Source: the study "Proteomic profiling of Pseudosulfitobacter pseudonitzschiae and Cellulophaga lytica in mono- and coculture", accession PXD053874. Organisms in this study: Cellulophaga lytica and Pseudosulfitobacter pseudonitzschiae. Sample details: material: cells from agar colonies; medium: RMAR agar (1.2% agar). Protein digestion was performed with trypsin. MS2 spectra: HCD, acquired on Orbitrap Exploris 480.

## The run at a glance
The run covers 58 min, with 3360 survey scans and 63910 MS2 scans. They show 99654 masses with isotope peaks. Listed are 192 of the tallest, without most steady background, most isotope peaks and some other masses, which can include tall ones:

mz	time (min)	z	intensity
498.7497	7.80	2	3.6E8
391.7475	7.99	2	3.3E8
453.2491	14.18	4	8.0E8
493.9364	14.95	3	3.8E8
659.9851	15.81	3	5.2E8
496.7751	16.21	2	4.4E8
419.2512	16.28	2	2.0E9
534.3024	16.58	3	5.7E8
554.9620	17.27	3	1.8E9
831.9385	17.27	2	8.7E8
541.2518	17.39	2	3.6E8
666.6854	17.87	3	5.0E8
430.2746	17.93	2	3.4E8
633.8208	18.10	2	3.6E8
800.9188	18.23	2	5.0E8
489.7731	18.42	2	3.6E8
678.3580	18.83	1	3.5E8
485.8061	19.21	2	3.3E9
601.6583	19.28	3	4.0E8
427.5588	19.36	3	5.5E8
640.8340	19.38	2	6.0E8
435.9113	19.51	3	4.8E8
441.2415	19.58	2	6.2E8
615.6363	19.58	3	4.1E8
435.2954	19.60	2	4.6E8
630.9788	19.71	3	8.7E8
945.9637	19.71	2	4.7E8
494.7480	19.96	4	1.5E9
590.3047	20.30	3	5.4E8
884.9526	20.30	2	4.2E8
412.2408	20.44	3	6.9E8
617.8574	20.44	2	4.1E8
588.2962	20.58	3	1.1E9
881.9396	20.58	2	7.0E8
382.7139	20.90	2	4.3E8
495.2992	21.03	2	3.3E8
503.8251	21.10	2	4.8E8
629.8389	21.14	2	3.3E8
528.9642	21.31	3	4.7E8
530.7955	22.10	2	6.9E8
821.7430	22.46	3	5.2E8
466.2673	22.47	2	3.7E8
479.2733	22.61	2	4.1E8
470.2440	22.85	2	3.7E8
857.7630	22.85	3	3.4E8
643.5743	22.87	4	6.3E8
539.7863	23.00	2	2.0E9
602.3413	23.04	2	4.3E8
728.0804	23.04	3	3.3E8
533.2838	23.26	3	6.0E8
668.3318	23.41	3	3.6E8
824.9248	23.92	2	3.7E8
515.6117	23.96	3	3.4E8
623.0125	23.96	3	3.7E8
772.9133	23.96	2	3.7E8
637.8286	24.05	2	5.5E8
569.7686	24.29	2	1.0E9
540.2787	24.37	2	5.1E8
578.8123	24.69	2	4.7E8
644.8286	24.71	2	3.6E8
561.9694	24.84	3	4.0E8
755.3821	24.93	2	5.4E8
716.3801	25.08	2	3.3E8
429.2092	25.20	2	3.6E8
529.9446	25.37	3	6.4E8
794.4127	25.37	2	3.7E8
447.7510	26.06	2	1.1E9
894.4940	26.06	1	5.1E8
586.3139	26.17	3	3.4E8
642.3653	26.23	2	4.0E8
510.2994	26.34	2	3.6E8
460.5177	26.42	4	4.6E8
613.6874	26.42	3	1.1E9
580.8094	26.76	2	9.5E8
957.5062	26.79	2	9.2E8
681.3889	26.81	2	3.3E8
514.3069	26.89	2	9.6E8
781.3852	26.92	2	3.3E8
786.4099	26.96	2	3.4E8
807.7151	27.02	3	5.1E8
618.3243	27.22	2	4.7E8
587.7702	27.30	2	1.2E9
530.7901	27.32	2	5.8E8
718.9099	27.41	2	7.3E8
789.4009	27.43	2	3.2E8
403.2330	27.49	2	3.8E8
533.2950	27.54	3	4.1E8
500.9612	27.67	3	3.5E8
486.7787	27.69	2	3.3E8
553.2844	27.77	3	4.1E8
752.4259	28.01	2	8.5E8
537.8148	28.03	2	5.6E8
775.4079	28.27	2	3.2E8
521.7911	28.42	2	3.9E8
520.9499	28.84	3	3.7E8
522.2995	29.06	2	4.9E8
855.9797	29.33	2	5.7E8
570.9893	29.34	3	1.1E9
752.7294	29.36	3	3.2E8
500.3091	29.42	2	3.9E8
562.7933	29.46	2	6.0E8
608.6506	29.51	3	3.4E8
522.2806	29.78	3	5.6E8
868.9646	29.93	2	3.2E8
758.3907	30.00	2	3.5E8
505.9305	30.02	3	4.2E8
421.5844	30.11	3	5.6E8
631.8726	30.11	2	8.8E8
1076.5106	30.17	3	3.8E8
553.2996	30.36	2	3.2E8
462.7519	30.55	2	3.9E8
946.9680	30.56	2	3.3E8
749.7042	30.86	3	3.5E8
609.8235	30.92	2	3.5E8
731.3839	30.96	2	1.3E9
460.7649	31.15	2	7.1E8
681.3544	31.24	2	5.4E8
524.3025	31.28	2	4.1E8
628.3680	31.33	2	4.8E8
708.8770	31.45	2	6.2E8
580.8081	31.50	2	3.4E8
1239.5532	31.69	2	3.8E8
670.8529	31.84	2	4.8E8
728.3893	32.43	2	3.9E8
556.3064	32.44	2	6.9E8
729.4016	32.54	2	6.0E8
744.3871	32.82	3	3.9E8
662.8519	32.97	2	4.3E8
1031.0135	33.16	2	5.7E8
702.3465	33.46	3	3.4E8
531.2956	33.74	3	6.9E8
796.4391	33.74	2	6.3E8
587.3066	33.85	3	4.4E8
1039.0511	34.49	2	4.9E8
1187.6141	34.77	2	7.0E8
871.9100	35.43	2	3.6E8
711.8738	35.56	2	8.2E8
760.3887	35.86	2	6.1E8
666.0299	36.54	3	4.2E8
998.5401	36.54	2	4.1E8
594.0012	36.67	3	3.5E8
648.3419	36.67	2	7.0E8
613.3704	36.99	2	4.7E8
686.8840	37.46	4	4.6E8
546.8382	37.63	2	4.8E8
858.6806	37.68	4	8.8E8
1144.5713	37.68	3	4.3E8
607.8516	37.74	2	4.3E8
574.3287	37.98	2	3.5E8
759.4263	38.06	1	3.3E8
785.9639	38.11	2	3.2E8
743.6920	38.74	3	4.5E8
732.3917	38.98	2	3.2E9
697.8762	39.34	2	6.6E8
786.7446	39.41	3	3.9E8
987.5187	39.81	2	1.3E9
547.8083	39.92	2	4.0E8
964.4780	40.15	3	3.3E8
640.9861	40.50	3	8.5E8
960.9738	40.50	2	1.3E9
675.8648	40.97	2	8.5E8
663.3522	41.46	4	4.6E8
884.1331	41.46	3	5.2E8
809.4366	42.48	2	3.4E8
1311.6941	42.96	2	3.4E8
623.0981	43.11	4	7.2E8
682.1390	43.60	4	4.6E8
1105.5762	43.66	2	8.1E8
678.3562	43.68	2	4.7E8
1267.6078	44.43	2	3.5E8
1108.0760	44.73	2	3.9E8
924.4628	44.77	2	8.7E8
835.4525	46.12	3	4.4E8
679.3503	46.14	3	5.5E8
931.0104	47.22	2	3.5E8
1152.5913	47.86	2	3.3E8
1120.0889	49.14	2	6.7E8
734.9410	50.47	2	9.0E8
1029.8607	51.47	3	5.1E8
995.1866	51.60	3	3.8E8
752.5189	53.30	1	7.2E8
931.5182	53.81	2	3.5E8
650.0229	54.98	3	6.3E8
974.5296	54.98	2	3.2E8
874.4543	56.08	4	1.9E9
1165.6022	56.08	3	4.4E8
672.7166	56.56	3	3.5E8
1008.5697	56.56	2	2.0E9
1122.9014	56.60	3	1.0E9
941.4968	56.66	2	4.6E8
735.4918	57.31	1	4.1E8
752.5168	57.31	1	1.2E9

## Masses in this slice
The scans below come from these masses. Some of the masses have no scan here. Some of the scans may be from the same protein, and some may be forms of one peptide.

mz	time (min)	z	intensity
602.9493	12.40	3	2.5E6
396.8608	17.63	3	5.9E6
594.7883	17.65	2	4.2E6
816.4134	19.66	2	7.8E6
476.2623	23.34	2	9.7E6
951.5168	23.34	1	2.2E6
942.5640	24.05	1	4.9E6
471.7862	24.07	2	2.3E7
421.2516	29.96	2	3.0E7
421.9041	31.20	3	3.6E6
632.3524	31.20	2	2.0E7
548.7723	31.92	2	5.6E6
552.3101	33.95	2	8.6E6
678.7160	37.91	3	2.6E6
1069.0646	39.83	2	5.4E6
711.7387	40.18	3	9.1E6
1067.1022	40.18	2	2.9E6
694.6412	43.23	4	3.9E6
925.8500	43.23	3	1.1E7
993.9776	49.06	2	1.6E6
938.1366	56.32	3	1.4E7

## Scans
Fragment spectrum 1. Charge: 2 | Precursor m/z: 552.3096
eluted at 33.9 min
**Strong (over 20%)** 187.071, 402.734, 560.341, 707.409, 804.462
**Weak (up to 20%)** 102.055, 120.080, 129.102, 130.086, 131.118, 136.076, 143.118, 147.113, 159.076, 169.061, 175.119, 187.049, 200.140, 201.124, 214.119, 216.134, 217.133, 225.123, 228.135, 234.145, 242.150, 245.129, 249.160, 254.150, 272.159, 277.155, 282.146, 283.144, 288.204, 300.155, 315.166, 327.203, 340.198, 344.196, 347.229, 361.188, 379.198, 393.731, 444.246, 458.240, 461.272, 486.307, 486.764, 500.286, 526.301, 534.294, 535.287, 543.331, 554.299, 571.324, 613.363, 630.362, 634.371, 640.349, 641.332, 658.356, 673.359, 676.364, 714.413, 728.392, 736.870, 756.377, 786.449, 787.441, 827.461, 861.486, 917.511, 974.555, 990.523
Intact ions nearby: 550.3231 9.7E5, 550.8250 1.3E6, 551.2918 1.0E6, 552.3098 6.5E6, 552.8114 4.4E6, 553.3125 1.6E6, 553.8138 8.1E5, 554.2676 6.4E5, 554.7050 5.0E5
Fragment annotation: a1 = 102.055, imm(F) = 120.080, y1-H2O = 129.102, y1-NH3 = 130.086, y1 = 147.113, a2 = 159.076, b2-H2O = 169.061, b2 = 187.071, NL-CO internal = 200.140, LS internal = 201.124, VN internal = 214.119, y2-H2O = 216.134, PF-CO internal = 217.133, NL internal = 228.135, y2 = 234.145, PF internal = 245.129, a3 = 272.159, b3-H2O = 282.146, b3 = 300.155, NLS internal = 315.166, VNL internal = 327.203, PFV internal = 344.196, y3 = 347.229, FVN internal = 361.188, b4-H2O = 379.198, y7-H2O++ = 393.731, y7++ = 402.734, y4-NH3 = 444.246, PFVN internal = 458.240, y4 = 461.272, y5 = 560.341, PFVNL internal = 571.324, PFVNLS internal = 658.356, y6 = 707.409, y7-H2O = 786.449, y7-NH3 = 787.441, y7 = 804.462
Peptide: EGIPFVNLSK
Match confidence: near certain

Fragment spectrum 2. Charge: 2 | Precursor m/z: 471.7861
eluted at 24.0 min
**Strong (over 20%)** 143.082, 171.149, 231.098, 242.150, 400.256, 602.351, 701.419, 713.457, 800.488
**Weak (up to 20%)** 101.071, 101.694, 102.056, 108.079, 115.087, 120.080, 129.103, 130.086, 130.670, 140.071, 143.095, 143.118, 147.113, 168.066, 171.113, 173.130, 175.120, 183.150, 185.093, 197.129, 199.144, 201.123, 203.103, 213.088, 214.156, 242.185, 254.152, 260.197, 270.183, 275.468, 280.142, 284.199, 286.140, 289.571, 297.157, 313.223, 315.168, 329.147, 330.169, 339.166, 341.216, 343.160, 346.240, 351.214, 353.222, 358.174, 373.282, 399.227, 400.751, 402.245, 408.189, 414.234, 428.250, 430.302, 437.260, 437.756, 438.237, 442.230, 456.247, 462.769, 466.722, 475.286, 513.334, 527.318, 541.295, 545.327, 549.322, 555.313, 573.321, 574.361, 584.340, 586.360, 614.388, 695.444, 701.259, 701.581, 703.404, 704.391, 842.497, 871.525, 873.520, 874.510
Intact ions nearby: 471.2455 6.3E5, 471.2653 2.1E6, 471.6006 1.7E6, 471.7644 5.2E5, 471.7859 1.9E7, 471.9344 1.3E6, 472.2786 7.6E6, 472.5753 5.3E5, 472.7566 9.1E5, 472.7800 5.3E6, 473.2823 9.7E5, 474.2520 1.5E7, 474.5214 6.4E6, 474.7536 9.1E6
Fragment annotation: a2 = 115.087, y1-H2O = 129.103, y1-NH3 = 130.086, b2 = 143.082, AV-CO internal = 143.118, y1 = 147.113, AV internal = 171.113, VV-CO internal = 171.149, VV internal = 199.144, a3 = 214.156, b3 = 242.150, y2-H2O = 242.185, y2 = 260.197, AVV internal = 270.183, GIL internal = 284.199, DGI internal = 286.140, a4 = 313.223, VGDG internal = 329.147, b4 = 341.216, GDGI internal = 343.160, y7++ = 351.214, y3 = 373.282, DGIL internal = 399.227, y8++ = 400.751, y4 = 430.302, y5-H2O = 527.318, y5 = 545.327, y6-H2O = 584.340, y6 = 602.351, y7 = 701.419, y8 = 800.488, y9 = 871.525
Peptide: AAVVGDGILK
Match confidence: near certain

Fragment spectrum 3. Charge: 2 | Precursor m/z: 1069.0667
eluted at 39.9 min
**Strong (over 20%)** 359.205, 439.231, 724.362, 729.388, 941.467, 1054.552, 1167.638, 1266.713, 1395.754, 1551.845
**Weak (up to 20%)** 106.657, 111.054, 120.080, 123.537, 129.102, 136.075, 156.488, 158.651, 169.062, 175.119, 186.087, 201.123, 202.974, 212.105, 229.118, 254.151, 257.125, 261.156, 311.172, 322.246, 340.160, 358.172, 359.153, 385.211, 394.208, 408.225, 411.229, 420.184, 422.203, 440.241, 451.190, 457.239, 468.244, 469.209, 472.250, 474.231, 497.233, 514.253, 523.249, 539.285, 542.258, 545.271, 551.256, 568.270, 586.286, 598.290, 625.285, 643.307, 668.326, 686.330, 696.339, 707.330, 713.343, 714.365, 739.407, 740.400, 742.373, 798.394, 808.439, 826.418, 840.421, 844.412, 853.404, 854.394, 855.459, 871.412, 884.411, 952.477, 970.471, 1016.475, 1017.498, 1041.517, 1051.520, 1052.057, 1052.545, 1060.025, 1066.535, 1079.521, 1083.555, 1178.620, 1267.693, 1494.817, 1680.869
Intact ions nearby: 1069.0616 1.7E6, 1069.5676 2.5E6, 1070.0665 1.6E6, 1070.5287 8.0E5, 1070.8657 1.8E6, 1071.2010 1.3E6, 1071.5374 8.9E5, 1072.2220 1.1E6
Fragment annotation: b2-NH3 = 169.062, y1 = 175.119, b2 = 186.087, TV internal = 201.123, VE internal = 229.118, b3 = 257.125, b4-H2O = 340.160, b4 = 358.172, y3 = 359.205, VEGV internal = 385.211, b5-H2O = 439.231, b5 = 457.239, PDALA internal = 468.244, y4 = 474.231, y5 = 545.271, b6-H2O = 568.270, b6 = 586.286, b7-H2O = 625.285, b7 = 643.307, b8-H2O = 724.362, y7 = 729.388, y14-NH3++ = 739.407, b8 = 742.373, y8-H2O = 826.418, y8 = 844.412, b9-H2O = 853.404, b9-NH3 = 854.394, b9 = 871.412, y9 = 941.467, b10-H2O = 952.477, b10 = 970.471, y10 = 1054.552, b11-NH3 = 1066.535, b11 = 1083.555, y11 = 1167.638, b12-H2O = 1178.620, y12 = 1266.713, y13 = 1395.754, y14 = 1494.817, y15 = 1551.845, y16 = 1680.869
Peptide: GQATVEGVEVILPDALADPSR
Match confidence: near certain

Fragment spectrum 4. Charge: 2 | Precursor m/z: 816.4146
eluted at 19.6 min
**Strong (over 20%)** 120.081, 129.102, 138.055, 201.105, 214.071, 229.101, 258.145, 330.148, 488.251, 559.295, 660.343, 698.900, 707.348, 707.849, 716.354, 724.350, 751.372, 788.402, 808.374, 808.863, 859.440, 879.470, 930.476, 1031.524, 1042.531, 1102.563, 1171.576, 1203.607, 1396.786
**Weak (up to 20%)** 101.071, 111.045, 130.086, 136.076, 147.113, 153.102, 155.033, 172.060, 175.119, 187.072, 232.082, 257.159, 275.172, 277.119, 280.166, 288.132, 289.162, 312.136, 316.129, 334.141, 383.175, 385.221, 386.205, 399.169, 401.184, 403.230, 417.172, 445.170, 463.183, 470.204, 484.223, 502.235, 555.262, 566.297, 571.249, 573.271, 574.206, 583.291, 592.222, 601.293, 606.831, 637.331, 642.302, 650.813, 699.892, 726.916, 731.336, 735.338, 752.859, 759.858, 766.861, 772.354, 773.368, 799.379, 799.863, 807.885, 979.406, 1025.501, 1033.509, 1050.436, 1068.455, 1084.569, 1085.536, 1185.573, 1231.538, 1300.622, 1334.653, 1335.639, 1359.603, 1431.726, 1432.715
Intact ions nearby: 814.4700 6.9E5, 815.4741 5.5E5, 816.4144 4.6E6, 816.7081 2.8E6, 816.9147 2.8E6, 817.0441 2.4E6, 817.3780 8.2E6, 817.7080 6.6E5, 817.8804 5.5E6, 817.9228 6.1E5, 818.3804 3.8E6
Fragment annotation: imm(Q) = 101.071, y1 = 175.119, b3-H2O = 280.166, y2 = 289.162, PMT-H2O internal = 312.136, PMT internal = 330.148, PMTA internal = 401.184, PMTAT internal = 502.235, y5 = 559.295, PMTATA internal = 573.271, b6-H2O = 583.291, y6 = 660.343, y14-H2O++ = 707.348, y14-H2O++ 13C = 707.849, y14++ = 716.354, y7 = 788.402, y8 = 859.440, y9 = 930.476, y10 = 1031.524, y11-NH3 = 1085.536, y11 = 1102.563, y12 = 1203.607, y13 = 1334.653
Peptide: ISPMTATAAQTAAQNR
Match confidence: near certain

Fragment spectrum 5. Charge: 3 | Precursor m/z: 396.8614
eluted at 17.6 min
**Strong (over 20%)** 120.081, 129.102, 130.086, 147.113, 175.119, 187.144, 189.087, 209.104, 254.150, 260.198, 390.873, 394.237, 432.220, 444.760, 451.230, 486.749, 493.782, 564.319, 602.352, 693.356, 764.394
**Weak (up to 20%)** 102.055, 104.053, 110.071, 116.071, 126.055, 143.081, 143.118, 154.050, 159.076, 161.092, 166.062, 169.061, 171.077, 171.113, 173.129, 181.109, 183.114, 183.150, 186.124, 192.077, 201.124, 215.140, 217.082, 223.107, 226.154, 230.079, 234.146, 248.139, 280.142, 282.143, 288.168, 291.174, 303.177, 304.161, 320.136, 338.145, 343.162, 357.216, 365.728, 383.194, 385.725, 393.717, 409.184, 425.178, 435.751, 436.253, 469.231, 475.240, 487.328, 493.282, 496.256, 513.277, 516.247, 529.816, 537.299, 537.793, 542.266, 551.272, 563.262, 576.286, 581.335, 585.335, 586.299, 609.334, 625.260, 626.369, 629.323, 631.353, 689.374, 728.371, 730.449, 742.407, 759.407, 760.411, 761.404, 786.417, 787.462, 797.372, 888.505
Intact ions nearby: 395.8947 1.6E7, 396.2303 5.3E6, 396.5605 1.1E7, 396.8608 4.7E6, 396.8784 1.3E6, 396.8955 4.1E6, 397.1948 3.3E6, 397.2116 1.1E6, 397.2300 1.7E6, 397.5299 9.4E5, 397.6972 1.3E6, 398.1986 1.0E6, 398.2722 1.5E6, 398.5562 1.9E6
Fragment annotation: imm(E) = 102.055, imm(H) = 110.071, imm(F) = 120.081, y1 = 175.119, a2 = 189.087, b2 = 217.082, AHA internal = 280.142, y2 = 304.161, EAH-H2O internal = 320.136, EAH internal = 338.145, EAHA internal = 409.184, b4 = 425.178, y3 = 451.230, y8++ = 486.749, y9-H2O++ = 542.266, y9++ = 551.272, y4 = 564.319, b6 = 625.260, y5 = 693.356, y6 = 764.394
Peptide: SEAHAELFER
Match confidence: near certain
Further peaks fit a co-eluting peptide: EGITGKDNILK, charge 3, m/z 396.56; its peaks: y1 = 147.113, y2 = 260.198, y4 = 487.328, y5 = 602.352, y6 = 730.449, y7 = 787.462

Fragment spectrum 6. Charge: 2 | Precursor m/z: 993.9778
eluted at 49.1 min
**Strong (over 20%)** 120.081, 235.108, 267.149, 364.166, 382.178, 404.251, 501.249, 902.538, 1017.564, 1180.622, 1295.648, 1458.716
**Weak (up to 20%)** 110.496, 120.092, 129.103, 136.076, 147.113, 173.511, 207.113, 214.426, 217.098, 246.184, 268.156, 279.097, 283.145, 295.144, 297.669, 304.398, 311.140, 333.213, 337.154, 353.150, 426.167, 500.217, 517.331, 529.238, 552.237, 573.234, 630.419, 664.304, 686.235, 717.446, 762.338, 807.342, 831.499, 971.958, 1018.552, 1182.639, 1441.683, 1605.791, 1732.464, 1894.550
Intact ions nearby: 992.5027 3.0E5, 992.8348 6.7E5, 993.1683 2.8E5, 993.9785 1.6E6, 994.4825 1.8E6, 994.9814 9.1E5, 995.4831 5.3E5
Fragment annotation: imm(F) = 120.081, y1-H2O = 129.103, imm(Y) = 136.076, y1 = 147.113, a2 = 207.113, b2-H2O = 217.098, b2 = 235.108, y2 = 246.184, FF-CO internal = 267.149, YD internal = 279.097, FY-CO internal = 283.145, FF internal = 295.144, FY internal = 311.140, y3 = 333.213, b3-H2O = 364.166, b3 = 382.178, y4 = 404.251, FYD internal = 426.167, a4 = 501.249, y5 = 517.331, b4 = 529.238, FFYD internal = 573.234, y6 = 630.419, y7 = 717.446, b6 = 807.342, y8 = 831.499, y9 = 902.538, y10 = 1017.564, y11 = 1180.622, y12 = 1295.648, y13-NH3 = 1441.683, y13 = 1458.716, y14 = 1605.791
Peptide: FSFFYDYDANSLLASVK
Match confidence: near certain

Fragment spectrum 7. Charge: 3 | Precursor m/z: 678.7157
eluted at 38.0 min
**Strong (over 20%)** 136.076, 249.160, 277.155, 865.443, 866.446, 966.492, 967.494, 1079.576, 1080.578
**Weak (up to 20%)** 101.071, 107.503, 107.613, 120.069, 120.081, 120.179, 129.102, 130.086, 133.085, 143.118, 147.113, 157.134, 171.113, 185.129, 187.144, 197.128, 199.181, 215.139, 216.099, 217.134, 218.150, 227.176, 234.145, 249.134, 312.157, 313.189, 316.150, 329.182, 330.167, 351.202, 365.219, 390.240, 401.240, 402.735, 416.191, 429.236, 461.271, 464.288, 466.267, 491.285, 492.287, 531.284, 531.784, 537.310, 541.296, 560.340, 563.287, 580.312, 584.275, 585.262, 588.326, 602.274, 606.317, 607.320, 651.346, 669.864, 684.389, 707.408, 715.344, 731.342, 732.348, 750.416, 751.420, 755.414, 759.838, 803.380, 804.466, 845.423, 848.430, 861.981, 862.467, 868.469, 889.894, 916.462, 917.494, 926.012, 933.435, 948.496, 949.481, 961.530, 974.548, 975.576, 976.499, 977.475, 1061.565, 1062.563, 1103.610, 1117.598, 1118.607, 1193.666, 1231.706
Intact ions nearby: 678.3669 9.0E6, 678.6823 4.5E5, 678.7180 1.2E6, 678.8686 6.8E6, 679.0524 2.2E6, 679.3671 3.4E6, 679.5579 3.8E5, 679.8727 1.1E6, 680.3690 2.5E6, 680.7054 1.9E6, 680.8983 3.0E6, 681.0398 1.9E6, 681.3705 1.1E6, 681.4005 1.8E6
Relative to scan 1, this peptide measures about 930.52 Da heavier. The peaks in common include scan 1's y1, y2, y4, y5, y6, y7 and y7++. Shifted by that mass: that scan's b2 to 1117.598 (b10 here).
Fragment annotation: imm(Q) = 101.071, imm(F) = 120.081, y1-H2O = 129.102, y1-NH3 = 130.086, y1 = 147.113, a2 = 157.134, b2 = 185.129, y2 = 234.145, b3 = 313.189, y7++ = 402.735, y4 = 461.271, b8++ = 466.267, b5-H2O = 537.310, y5 = 560.340, b11-NH3++ = 607.320, y6 = 707.408, y7 = 804.466, y10 = 1103.610, b10 = 1117.598, b10 13C = 1118.607, y11 = 1231.706
Peptide: LAQIETFKEGIPFVNLSK
Match confidence: very likely

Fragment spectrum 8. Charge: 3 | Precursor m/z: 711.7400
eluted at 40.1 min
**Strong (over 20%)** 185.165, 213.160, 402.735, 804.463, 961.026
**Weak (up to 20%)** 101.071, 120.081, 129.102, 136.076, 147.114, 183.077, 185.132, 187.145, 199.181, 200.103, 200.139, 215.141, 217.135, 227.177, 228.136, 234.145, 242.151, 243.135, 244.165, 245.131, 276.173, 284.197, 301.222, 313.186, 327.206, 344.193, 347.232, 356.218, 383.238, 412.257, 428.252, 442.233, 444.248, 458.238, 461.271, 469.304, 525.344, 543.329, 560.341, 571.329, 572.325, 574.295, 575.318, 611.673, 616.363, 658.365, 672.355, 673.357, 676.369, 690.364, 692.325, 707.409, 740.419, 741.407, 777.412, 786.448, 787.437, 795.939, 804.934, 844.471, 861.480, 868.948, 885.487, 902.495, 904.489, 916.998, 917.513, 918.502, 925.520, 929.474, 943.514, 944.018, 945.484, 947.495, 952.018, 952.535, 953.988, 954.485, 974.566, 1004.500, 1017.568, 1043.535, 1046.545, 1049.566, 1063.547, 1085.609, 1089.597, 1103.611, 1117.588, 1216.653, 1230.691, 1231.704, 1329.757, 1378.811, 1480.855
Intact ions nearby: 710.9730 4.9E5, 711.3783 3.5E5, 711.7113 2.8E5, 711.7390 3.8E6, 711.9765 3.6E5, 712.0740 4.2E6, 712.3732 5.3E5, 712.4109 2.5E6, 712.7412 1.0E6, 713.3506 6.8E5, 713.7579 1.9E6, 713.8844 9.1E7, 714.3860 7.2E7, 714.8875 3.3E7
Compared with scan 7, the neutral mass is about 99.07 Da heavier. The peaks in common include that scan's y2, y4, y5, y6, y7, y7++, y10 and y11. Moved by the same mass: scan 7's b2 to 284.197 (b3 here), b3 to 412.257 (b4 here), b10 to 1216.653 (b11 here).
Fragment annotation: imm(Q) = 101.071, imm(F) = 120.081, y1-H2O = 129.102, y1 = 147.114, a2 = 185.165, AQ internal = 200.103, NL-CO internal = 200.139, b2 = 213.160, IE-CO internal = 215.141, PF-CO internal = 217.135, NL internal = 228.136, y2 = 234.145, QI internal = 242.151, IE internal = 243.135, PF internal = 245.131, FK internal = 276.173, b3 = 284.197, LAQ internal = 313.186, y3 = 347.232, y7++ = 402.735, b4 = 412.257, KEGI internal = 428.252, AQIE internal = 442.233, y4-NH3 = 444.248, PFVN internal = 458.238, y4 = 461.271, b5 = 525.344, y5 = 560.341, y11++ = 616.363, y6 = 707.409, y13++ = 740.419, y7-H2O = 786.448, b14++ = 787.437, y14-H2O++ = 795.939, y7 = 804.463, y14++ = 804.934, y15++ = 861.480, b8 = 902.495, y16-NH3++ = 916.998, y16++ = 925.520, y17-H2O++ = 952.018, y17++ = 961.026, y9 = 974.566, y18++ = 1017.568, y10-H2O = 1085.609, y10 = 1103.611, b11 = 1216.653, y11 = 1231.704, b12 = 1329.757
Peptide: VLAQIETFKEGIPFVNLSK
Match confidence: near certain

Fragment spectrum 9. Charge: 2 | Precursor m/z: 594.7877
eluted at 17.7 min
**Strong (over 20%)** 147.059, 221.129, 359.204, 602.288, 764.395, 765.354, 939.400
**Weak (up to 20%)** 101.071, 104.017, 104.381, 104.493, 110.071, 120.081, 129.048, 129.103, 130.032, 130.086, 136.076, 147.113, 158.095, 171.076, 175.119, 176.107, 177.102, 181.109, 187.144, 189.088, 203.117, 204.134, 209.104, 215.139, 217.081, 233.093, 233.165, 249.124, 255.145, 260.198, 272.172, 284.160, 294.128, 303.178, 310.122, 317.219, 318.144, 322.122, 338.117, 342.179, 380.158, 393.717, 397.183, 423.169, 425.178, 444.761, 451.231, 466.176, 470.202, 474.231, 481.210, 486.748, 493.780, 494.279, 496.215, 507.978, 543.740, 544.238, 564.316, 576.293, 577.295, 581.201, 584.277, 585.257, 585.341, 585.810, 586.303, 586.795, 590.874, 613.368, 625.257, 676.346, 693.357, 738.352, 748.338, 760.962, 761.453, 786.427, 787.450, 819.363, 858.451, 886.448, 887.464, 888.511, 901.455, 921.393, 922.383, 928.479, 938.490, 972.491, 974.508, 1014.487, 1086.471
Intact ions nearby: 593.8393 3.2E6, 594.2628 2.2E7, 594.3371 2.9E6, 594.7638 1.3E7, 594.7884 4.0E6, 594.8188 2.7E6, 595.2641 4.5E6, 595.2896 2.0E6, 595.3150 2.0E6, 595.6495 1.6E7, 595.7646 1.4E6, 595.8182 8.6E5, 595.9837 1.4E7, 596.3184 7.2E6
The same neutral mass as scan 5, in a different charge state and at about the same time. Shared peaks include that scan's b4, b6, y1, y3, y4, y5, y6 and y8++.
Fragment annotation: imm(H) = 110.071, imm(F) = 120.081, y1-NH3 = 158.095, y1 = 175.119, a2 = 189.088, b2 = 217.081, a4 = 397.183, b4 = 425.178, y3 = 451.231, y8++ = 486.748, b5 = 496.215, y4 = 564.316, b6 = 625.257, y5 = 693.357, y6 = 764.395, y7 = 901.455, y8 = 972.491
Peptide: SEAHAELFER
Match confidence: near certain

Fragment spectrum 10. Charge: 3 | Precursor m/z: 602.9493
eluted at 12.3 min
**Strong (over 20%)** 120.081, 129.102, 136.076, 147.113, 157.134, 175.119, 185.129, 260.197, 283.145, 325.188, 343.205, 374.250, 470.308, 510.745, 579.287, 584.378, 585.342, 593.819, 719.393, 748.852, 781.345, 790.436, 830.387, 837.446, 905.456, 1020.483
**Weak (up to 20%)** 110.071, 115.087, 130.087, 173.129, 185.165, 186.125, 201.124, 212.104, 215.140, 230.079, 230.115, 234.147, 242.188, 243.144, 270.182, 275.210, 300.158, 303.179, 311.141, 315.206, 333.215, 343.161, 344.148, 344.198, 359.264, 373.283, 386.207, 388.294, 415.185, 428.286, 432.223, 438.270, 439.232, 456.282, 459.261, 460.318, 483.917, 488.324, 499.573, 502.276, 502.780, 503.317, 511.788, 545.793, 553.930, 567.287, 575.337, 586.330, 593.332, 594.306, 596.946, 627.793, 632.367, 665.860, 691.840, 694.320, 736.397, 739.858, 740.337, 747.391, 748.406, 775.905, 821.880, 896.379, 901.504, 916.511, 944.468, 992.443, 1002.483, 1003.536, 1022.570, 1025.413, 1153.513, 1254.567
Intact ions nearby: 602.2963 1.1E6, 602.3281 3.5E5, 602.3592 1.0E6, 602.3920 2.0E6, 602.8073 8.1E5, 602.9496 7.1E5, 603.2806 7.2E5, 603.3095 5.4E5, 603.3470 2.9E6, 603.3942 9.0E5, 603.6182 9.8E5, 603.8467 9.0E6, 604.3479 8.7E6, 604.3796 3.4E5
Fragment annotation: imm(F) = 120.081, imm(Y) = 136.076, y1 = 175.119, a2 = 283.145, y2 = 303.179, b2 = 311.141, y3 = 432.223, y12+++ = 499.573, y13+++ = 553.930, y4 = 579.287, precursor-H2O+++ = 596.946, y10++ = 627.793, y11++ = 691.840, y5 = 694.320, y12-H2O++ = 739.858, y12-NH3++ = 740.337, y12++ = 748.852, y6 = 781.345, y13-NH3++ = 821.880, y13++ = 830.387, y7 = 896.379, y8 = 1025.413, y9 = 1153.513, y10 = 1254.567
Peptide: FYNKTKEDSDFEQR
Match confidence: near certain
Further peaks fit a co-eluting peptide: ALDDASEDLKK, charge 2, m/z 602.81; its peaks: y1 = 147.113, b2 = 185.129, y2 = 275.210, b3 = 300.158, y3 = 388.294, b4 = 415.185, y5 = 632.367, y6 = 719.393, y7 = 790.436, y8 = 905.456, y9 = 1020.483

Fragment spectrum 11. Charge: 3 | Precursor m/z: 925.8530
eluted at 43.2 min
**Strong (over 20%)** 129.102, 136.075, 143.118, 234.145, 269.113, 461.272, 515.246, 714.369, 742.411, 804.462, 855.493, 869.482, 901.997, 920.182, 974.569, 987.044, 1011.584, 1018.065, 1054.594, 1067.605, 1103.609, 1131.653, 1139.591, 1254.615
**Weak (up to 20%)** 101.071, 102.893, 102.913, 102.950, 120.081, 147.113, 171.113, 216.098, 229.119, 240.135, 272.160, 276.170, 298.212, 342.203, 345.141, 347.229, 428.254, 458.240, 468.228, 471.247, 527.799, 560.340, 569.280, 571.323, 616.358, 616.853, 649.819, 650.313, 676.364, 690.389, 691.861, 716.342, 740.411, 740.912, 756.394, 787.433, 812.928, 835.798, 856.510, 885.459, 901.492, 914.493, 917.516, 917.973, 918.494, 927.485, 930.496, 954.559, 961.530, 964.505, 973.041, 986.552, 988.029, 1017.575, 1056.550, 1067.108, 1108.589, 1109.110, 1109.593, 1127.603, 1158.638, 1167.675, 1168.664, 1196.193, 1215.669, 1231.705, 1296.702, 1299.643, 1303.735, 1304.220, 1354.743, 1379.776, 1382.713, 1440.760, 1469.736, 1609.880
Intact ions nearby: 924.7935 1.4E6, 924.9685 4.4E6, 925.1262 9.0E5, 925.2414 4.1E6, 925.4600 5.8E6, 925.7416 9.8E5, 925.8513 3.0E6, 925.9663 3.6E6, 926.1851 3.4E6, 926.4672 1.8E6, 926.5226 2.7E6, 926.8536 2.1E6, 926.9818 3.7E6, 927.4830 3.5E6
Compared with scan 8, the neutral mass is about 642.34 Da heavier. Recurring here: that scan's y5, y7, y9, y10, y11, y11++, y13++ and y18++. Moved by the same mass: that scan's b2 to 855.493 (b8 here), b4 to 1054.594 (b10 here), b5 to 1167.675 (b11 here).
Fragment annotation: imm(Q) = 101.071, imm(F) = 120.081, y1-H2O = 129.102, a2 = 143.118, y1 = 147.113, b2 = 171.113, y2 = 234.145, b3 = 272.160, TNE internal = 345.141, y3 = 347.229, b8++ = 428.254, PFVN internal = 458.240, y4 = 461.272, b5 = 515.246, b10++ = 527.799, y5 = 560.340, PFVNL internal = 571.323, y11++ = 616.358, y6-NH3 = 690.389, y13++ = 740.411, y13++ 13C = 740.912, b7 = 742.411, y7-NH3 = 787.433, y7 = 804.462, b8 = 855.493, b16++ = 901.492, b16++ 13C = 901.997, precursor-NH3+++ = 920.182, y9 = 974.569, b18++ = 986.552, y18++ = 1017.575, b10 = 1054.594, y19++ = 1067.108, y10 = 1103.609, b11 = 1167.675, y11 = 1231.705, b12 = 1296.702
Peptide: GITNEKVLAQIETFKEGIPFVNLSK
Match confidence: near certain

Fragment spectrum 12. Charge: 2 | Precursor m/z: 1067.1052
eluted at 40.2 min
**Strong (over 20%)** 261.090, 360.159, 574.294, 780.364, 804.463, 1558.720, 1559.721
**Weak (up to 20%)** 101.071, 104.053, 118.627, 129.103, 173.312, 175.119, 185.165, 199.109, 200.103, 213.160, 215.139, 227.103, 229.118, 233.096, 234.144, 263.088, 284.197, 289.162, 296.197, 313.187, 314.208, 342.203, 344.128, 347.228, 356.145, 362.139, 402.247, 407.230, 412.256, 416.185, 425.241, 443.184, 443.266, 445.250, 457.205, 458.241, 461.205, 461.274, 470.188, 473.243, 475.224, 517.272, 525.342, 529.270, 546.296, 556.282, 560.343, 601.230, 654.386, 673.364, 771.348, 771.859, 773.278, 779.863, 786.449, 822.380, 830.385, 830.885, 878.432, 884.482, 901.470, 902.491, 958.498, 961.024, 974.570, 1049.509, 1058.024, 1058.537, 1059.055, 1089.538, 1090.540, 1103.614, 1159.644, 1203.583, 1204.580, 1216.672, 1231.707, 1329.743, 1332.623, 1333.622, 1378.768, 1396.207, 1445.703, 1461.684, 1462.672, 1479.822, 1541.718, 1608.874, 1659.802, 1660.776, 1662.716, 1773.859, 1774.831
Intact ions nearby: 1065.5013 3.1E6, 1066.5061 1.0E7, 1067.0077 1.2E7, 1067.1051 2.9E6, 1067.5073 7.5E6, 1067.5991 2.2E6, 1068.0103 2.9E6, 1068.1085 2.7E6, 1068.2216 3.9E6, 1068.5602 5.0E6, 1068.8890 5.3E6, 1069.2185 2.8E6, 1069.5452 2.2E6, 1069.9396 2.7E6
The same neutral mass as scan 8, at another charge and at about the same time. The peaks in common include scan 8's y3, y4, y5, y7, y9, y10, y11 and y17++.
Fragment annotation: imm(Q) = 101.071, y1-H2O = 129.103, a2 = 185.165, b2 = 213.160, y2 = 234.144, b3 = 284.197, y3 = 347.228, b4 = 412.256, y4-H2O = 443.266, y4 = 461.274, b5 = 525.342, y5 = 560.343, b6 = 654.386, y7-H2O = 786.449, y7 = 804.463, b8-H2O = 884.482, b8 = 902.491, y17++ = 961.024, y9 = 974.570, y10 = 1103.614, b10 = 1159.644, b11 = 1216.672, y11 = 1231.707, b12 = 1329.743, y12 = 1378.768, y13 = 1479.822, y14 = 1608.874
Peptide: VLAQIETFKEGIPFVNLSK
Match confidence: near certain
Further peaks fit a co-eluting peptide: MEVLTPEENMGDIVGDLNR, charge 2, m/z 1066.51; its peaks: y1 = 175.119, b2 = 261.090, y2 = 289.162, b3 = 360.159, y3 = 402.247, b4 = 473.243, y4 = 517.272, b5 = 574.294, y6 = 673.364, y8 = 901.470, y9 = 958.498, y10 = 1089.538, y11 = 1203.583, y12 = 1332.623, b14 = 1558.720

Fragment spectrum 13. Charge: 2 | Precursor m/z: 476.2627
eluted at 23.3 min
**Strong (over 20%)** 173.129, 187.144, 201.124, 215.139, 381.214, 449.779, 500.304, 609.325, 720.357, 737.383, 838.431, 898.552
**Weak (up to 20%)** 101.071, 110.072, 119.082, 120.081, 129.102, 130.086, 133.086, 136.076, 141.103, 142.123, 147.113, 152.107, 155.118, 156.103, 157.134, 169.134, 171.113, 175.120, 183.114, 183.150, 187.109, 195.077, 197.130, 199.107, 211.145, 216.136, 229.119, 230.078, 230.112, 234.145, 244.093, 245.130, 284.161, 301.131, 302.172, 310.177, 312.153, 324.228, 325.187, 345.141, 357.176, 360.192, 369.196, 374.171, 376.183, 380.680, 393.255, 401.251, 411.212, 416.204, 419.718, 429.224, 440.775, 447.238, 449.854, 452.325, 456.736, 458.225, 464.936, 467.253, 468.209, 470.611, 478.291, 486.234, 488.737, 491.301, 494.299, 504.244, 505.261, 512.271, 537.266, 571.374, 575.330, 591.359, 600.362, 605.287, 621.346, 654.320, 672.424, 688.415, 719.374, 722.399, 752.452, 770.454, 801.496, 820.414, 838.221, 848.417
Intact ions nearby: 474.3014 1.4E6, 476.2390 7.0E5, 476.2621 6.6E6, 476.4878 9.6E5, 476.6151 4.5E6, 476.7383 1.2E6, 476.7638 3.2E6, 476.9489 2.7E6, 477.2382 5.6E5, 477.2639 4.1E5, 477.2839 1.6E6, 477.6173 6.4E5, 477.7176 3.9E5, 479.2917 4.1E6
Fragment annotation: imm(Q) = 101.071, imm(F) = 120.081, y1-H2O = 129.102, y1-NH3 = 130.086, y1 = 147.113, a2 = 187.144, b2-H2O = 197.130, b2 = 215.139, y2-H2O = 216.136, TQ internal = 230.112, y2 = 234.145, QD internal = 244.093, b3-H2O = 325.187, TQD internal = 345.141, QDI internal = 357.176, y6-H2O++ = 360.192, y6++ = 369.196, y3 = 381.214, y7++ = 419.718, b4 = 458.225, precursor-H2O++ = 467.253, y4 = 494.299, QDIF internal = 504.244, y5 = 609.325, y6-H2O = 719.374, y6-NH3 = 720.357, y6 = 737.383, y7-H2O = 820.414, y7 = 838.431
Peptide: ITQDIFSK
Match confidence: near certain
Further peaks fit a co-eluting peptide: DLTVTPIIKHYK, charge 3, m/z 476.62; its peaks: b2 = 229.119, y2 = 310.177, y3 = 447.238, y4 = 575.330, y5 = 688.415, y6 = 801.496, y7 = 898.552

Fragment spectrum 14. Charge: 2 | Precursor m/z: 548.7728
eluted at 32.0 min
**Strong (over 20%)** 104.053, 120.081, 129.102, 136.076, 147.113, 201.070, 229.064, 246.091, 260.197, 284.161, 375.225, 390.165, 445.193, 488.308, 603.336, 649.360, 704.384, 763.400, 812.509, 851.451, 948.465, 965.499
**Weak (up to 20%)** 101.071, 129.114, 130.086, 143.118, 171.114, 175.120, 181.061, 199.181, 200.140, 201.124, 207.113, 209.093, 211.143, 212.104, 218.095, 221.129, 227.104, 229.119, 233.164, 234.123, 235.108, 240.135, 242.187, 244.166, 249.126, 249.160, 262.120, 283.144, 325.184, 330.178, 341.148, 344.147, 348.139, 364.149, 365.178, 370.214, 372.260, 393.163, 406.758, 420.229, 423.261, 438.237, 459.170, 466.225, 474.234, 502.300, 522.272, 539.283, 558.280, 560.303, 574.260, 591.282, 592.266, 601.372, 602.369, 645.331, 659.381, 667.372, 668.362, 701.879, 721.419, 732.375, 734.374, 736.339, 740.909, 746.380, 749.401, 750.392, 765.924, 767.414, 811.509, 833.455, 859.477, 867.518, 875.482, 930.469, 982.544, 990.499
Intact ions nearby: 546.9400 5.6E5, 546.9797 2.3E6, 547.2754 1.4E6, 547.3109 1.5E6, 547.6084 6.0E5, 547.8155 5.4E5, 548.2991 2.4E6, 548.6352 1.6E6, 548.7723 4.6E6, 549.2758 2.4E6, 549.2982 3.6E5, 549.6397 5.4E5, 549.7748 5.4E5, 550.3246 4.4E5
Fragment annotation: imm(M) = 104.053, imm(F) = 120.081, y1-H2O = 129.102, y1-NH3 = 130.086, y1 = 147.113, DI-CO internal = 201.124, a2 = 218.095, FT-CO internal = 221.129, b2-NH3 = 229.064, DI internal = 229.119, NF-CO internal = 234.123, y2-H2O = 242.187, b2 = 246.091, FT internal = 249.126, y2 = 260.197, NF internal = 262.120, DID internal = 344.147, FTD internal = 364.149, y3 = 375.225, b3 = 393.163, TDID internal = 445.193, y4 = 488.308, y5 = 603.336, y6 = 704.384, y7 = 851.451, y8-NH3 = 948.465, y8 = 965.499
Peptide: MNFTDIDLK
Match confidence: near certain

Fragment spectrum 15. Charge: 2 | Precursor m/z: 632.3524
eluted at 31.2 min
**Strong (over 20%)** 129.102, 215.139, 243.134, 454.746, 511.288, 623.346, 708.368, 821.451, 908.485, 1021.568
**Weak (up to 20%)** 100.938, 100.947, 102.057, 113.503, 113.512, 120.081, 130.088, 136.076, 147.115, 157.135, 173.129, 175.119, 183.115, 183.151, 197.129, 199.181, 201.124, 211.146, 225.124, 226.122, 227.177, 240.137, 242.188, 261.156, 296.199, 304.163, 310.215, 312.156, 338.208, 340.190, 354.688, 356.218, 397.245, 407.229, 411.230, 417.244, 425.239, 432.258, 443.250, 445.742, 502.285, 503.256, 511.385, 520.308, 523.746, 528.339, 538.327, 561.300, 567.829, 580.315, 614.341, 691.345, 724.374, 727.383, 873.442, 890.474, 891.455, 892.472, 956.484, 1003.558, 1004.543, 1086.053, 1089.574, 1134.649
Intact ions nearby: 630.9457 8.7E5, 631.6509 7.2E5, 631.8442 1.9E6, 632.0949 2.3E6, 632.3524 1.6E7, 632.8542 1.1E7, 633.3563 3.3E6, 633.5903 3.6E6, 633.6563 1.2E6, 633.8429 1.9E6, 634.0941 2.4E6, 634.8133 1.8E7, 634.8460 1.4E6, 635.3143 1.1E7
Fragment annotation: a1 = 102.057, imm(F) = 120.081, IS-CO internal = 173.129, y1 = 175.119, LI-CO internal = 199.181, IS internal = 201.124, a2 = 215.139, b2-H2O = 225.124, LI internal = 227.177, b2 = 243.134, y2 = 304.163, b3-H2O = 338.208, y5++ = 354.688, b3 = 356.218, y6++ = 411.230, b4-H2O = 425.239, y3 = 432.258, b4 = 443.250, y7-H2O++ = 445.742, y7++ = 454.746, y8-H2O++ = 502.285, y8++ = 511.288, b5-H2O = 538.327, y4 = 561.300, y9++ = 567.829, precursor-H2O++ = 623.346, y5-NH3 = 691.345, y5 = 708.368, y6 = 821.451, y7-H2O = 890.474, y7-NH3 = 891.455, y7 = 908.485, y8-H2O = 1003.558, y8-NH3 = 1004.543, y8 = 1021.568, b9 = 1089.574, y9 = 1134.649
Peptide: ELISLFEKER
Match confidence: near certain

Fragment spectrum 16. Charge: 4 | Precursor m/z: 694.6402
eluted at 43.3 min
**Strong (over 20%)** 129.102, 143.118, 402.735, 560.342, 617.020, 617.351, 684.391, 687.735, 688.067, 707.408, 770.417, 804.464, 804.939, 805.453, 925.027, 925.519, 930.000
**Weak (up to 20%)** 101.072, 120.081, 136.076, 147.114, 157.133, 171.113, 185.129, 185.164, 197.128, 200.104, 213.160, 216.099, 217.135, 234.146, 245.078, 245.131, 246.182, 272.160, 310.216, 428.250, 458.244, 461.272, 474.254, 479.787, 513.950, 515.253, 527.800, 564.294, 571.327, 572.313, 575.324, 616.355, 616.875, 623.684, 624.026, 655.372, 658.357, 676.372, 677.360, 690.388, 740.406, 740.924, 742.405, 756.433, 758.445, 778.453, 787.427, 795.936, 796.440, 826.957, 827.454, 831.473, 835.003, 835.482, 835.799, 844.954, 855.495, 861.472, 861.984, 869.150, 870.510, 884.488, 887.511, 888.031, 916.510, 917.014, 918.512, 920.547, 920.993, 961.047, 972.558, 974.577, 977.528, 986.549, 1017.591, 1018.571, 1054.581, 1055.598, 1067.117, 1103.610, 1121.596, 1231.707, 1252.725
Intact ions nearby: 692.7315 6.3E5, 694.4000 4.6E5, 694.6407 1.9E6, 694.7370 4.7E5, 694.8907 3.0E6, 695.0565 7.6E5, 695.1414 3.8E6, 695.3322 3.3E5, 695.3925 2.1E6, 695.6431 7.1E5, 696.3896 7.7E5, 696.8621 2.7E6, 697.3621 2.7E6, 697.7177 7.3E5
The same neutral mass as scan 11, at another charge and at about the same time. Recurring here: that scan's y5, y7, y9, y10, y11, y11++, y13++ and y19++.
Fragment annotation: imm(Q) = 101.072, imm(F) = 120.081, y1-H2O = 129.102, a2 = 143.118, y1 = 147.114, LA-CO internal = 157.133, b2 = 171.113, LA internal = 185.129, VL-CO internal = 185.164, AQ internal = 200.104, VL internal = 213.160, TN internal = 216.099, PF-CO internal = 217.135, y2 = 234.146, PF internal = 245.131, b3 = 272.160, y7++ = 402.735, b8++ = 428.250, PFVN internal = 458.244, y4 = 461.272, b5 = 515.253, b10++ = 527.800, y5 = 560.342, PFVNL internal = 571.327, b11-H2O++ = 575.324, y11++ = 616.355, y16+++ = 617.351, PFVNLS internal = 658.357, b19+++ = 690.388, y6 = 707.408, y13++ = 740.406, b7 = 742.405, y7-NH3 = 787.427, y14-H2O++ = 795.936, y14-H2O++ 13C = 796.440, y7 = 804.464, y14++ = 804.939, b8 = 855.495, y15++ = 861.472, y23+++ = 869.150, y16-H2O++ = 916.510, y16-H2O++ 13C = 917.014, b17-H2O++ = 920.993, y16++ = 925.519, b17++ = 930.000, y9 = 974.577, b18-H2O++ = 977.528, b18++ = 986.549, b10 = 1054.581, y19++ = 1067.117, y10 = 1103.610, y11 = 1231.707
Peptide: GITNEKVLAQIETFKEGIPFVNLSK
Match confidence: near certain

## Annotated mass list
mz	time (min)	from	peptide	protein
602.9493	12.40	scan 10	FYNKTKEDSDFEQR	Lipoprotein (F0RCC1)
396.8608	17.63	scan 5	SEAHAELFER	Lipoprotein (F0RCC1)
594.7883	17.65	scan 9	SEAHAELFER	Lipoprotein (F0RCC1)
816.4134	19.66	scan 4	ISPMTATAAQTAAQNR	Lipoprotein (F0RCC1)
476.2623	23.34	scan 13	ITQDIFSK	Lipoprotein (F0RCC1)
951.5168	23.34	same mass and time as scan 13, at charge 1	ITQDIFSK	Lipoprotein (F0RCC1)
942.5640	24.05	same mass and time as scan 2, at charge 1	AAVVGDGILK	DUF4301 domain-containing protein (F0RE76)
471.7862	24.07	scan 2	AAVVGDGILK	DUF4301 domain-containing protein (F0RE76)
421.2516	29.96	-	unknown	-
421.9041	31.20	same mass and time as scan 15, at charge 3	ELISLFEKER	DUF4301 domain-containing protein (F0RE76)
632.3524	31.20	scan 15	ELISLFEKER	DUF4301 domain-containing protein (F0RE76)
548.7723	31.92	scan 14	MNFTDIDLK	DUF4301 domain-containing protein (F0RE76)
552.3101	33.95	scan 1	EGIPFVNLSK	DUF4301 domain-containing protein (F0RE76)
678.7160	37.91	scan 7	LAQIETFKEGIPFVNLSK	DUF4301 domain-containing protein (F0RE76)
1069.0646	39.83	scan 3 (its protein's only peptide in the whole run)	GQATVEGVEVILPDALADPSR	DUF5723 domain-containing protein (F0REX6) (rests on one peptide)
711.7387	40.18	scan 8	VLAQIETFKEGIPFVNLSK	DUF4301 domain-containing protein (F0RE76)
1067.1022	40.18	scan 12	VLAQIETFKEGIPFVNLSK	DUF4301 domain-containing protein (F0RE76)
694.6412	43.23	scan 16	GITNEKVLAQIETFKEGIPFVNLSK	DUF4301 domain-containing protein (F0RE76)
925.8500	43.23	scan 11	GITNEKVLAQIETFKEGIPFVNLSK	DUF4301 domain-containing protein (F0RE76)
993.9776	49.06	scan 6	FSFFYDYDANSLLASVK	Lipoprotein (F0RCC1)
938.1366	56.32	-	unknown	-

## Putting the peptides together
- Scans 1, 2, 7, 8, 11, 12, 14, 15 and 16: 7 peptides of DUF4301 domain-containing protein (Celly_1009, F0RE76). These scans cover residues 1-9, 15-49 and 57-66 of its 512 residues.
- Scans 4, 5, 6, 9, 10 and 13: 5 peptides of Lipoprotein (Celly_0766, F0RCC1). These scans cover residues 99-114 and 123-171 of its 176 residues.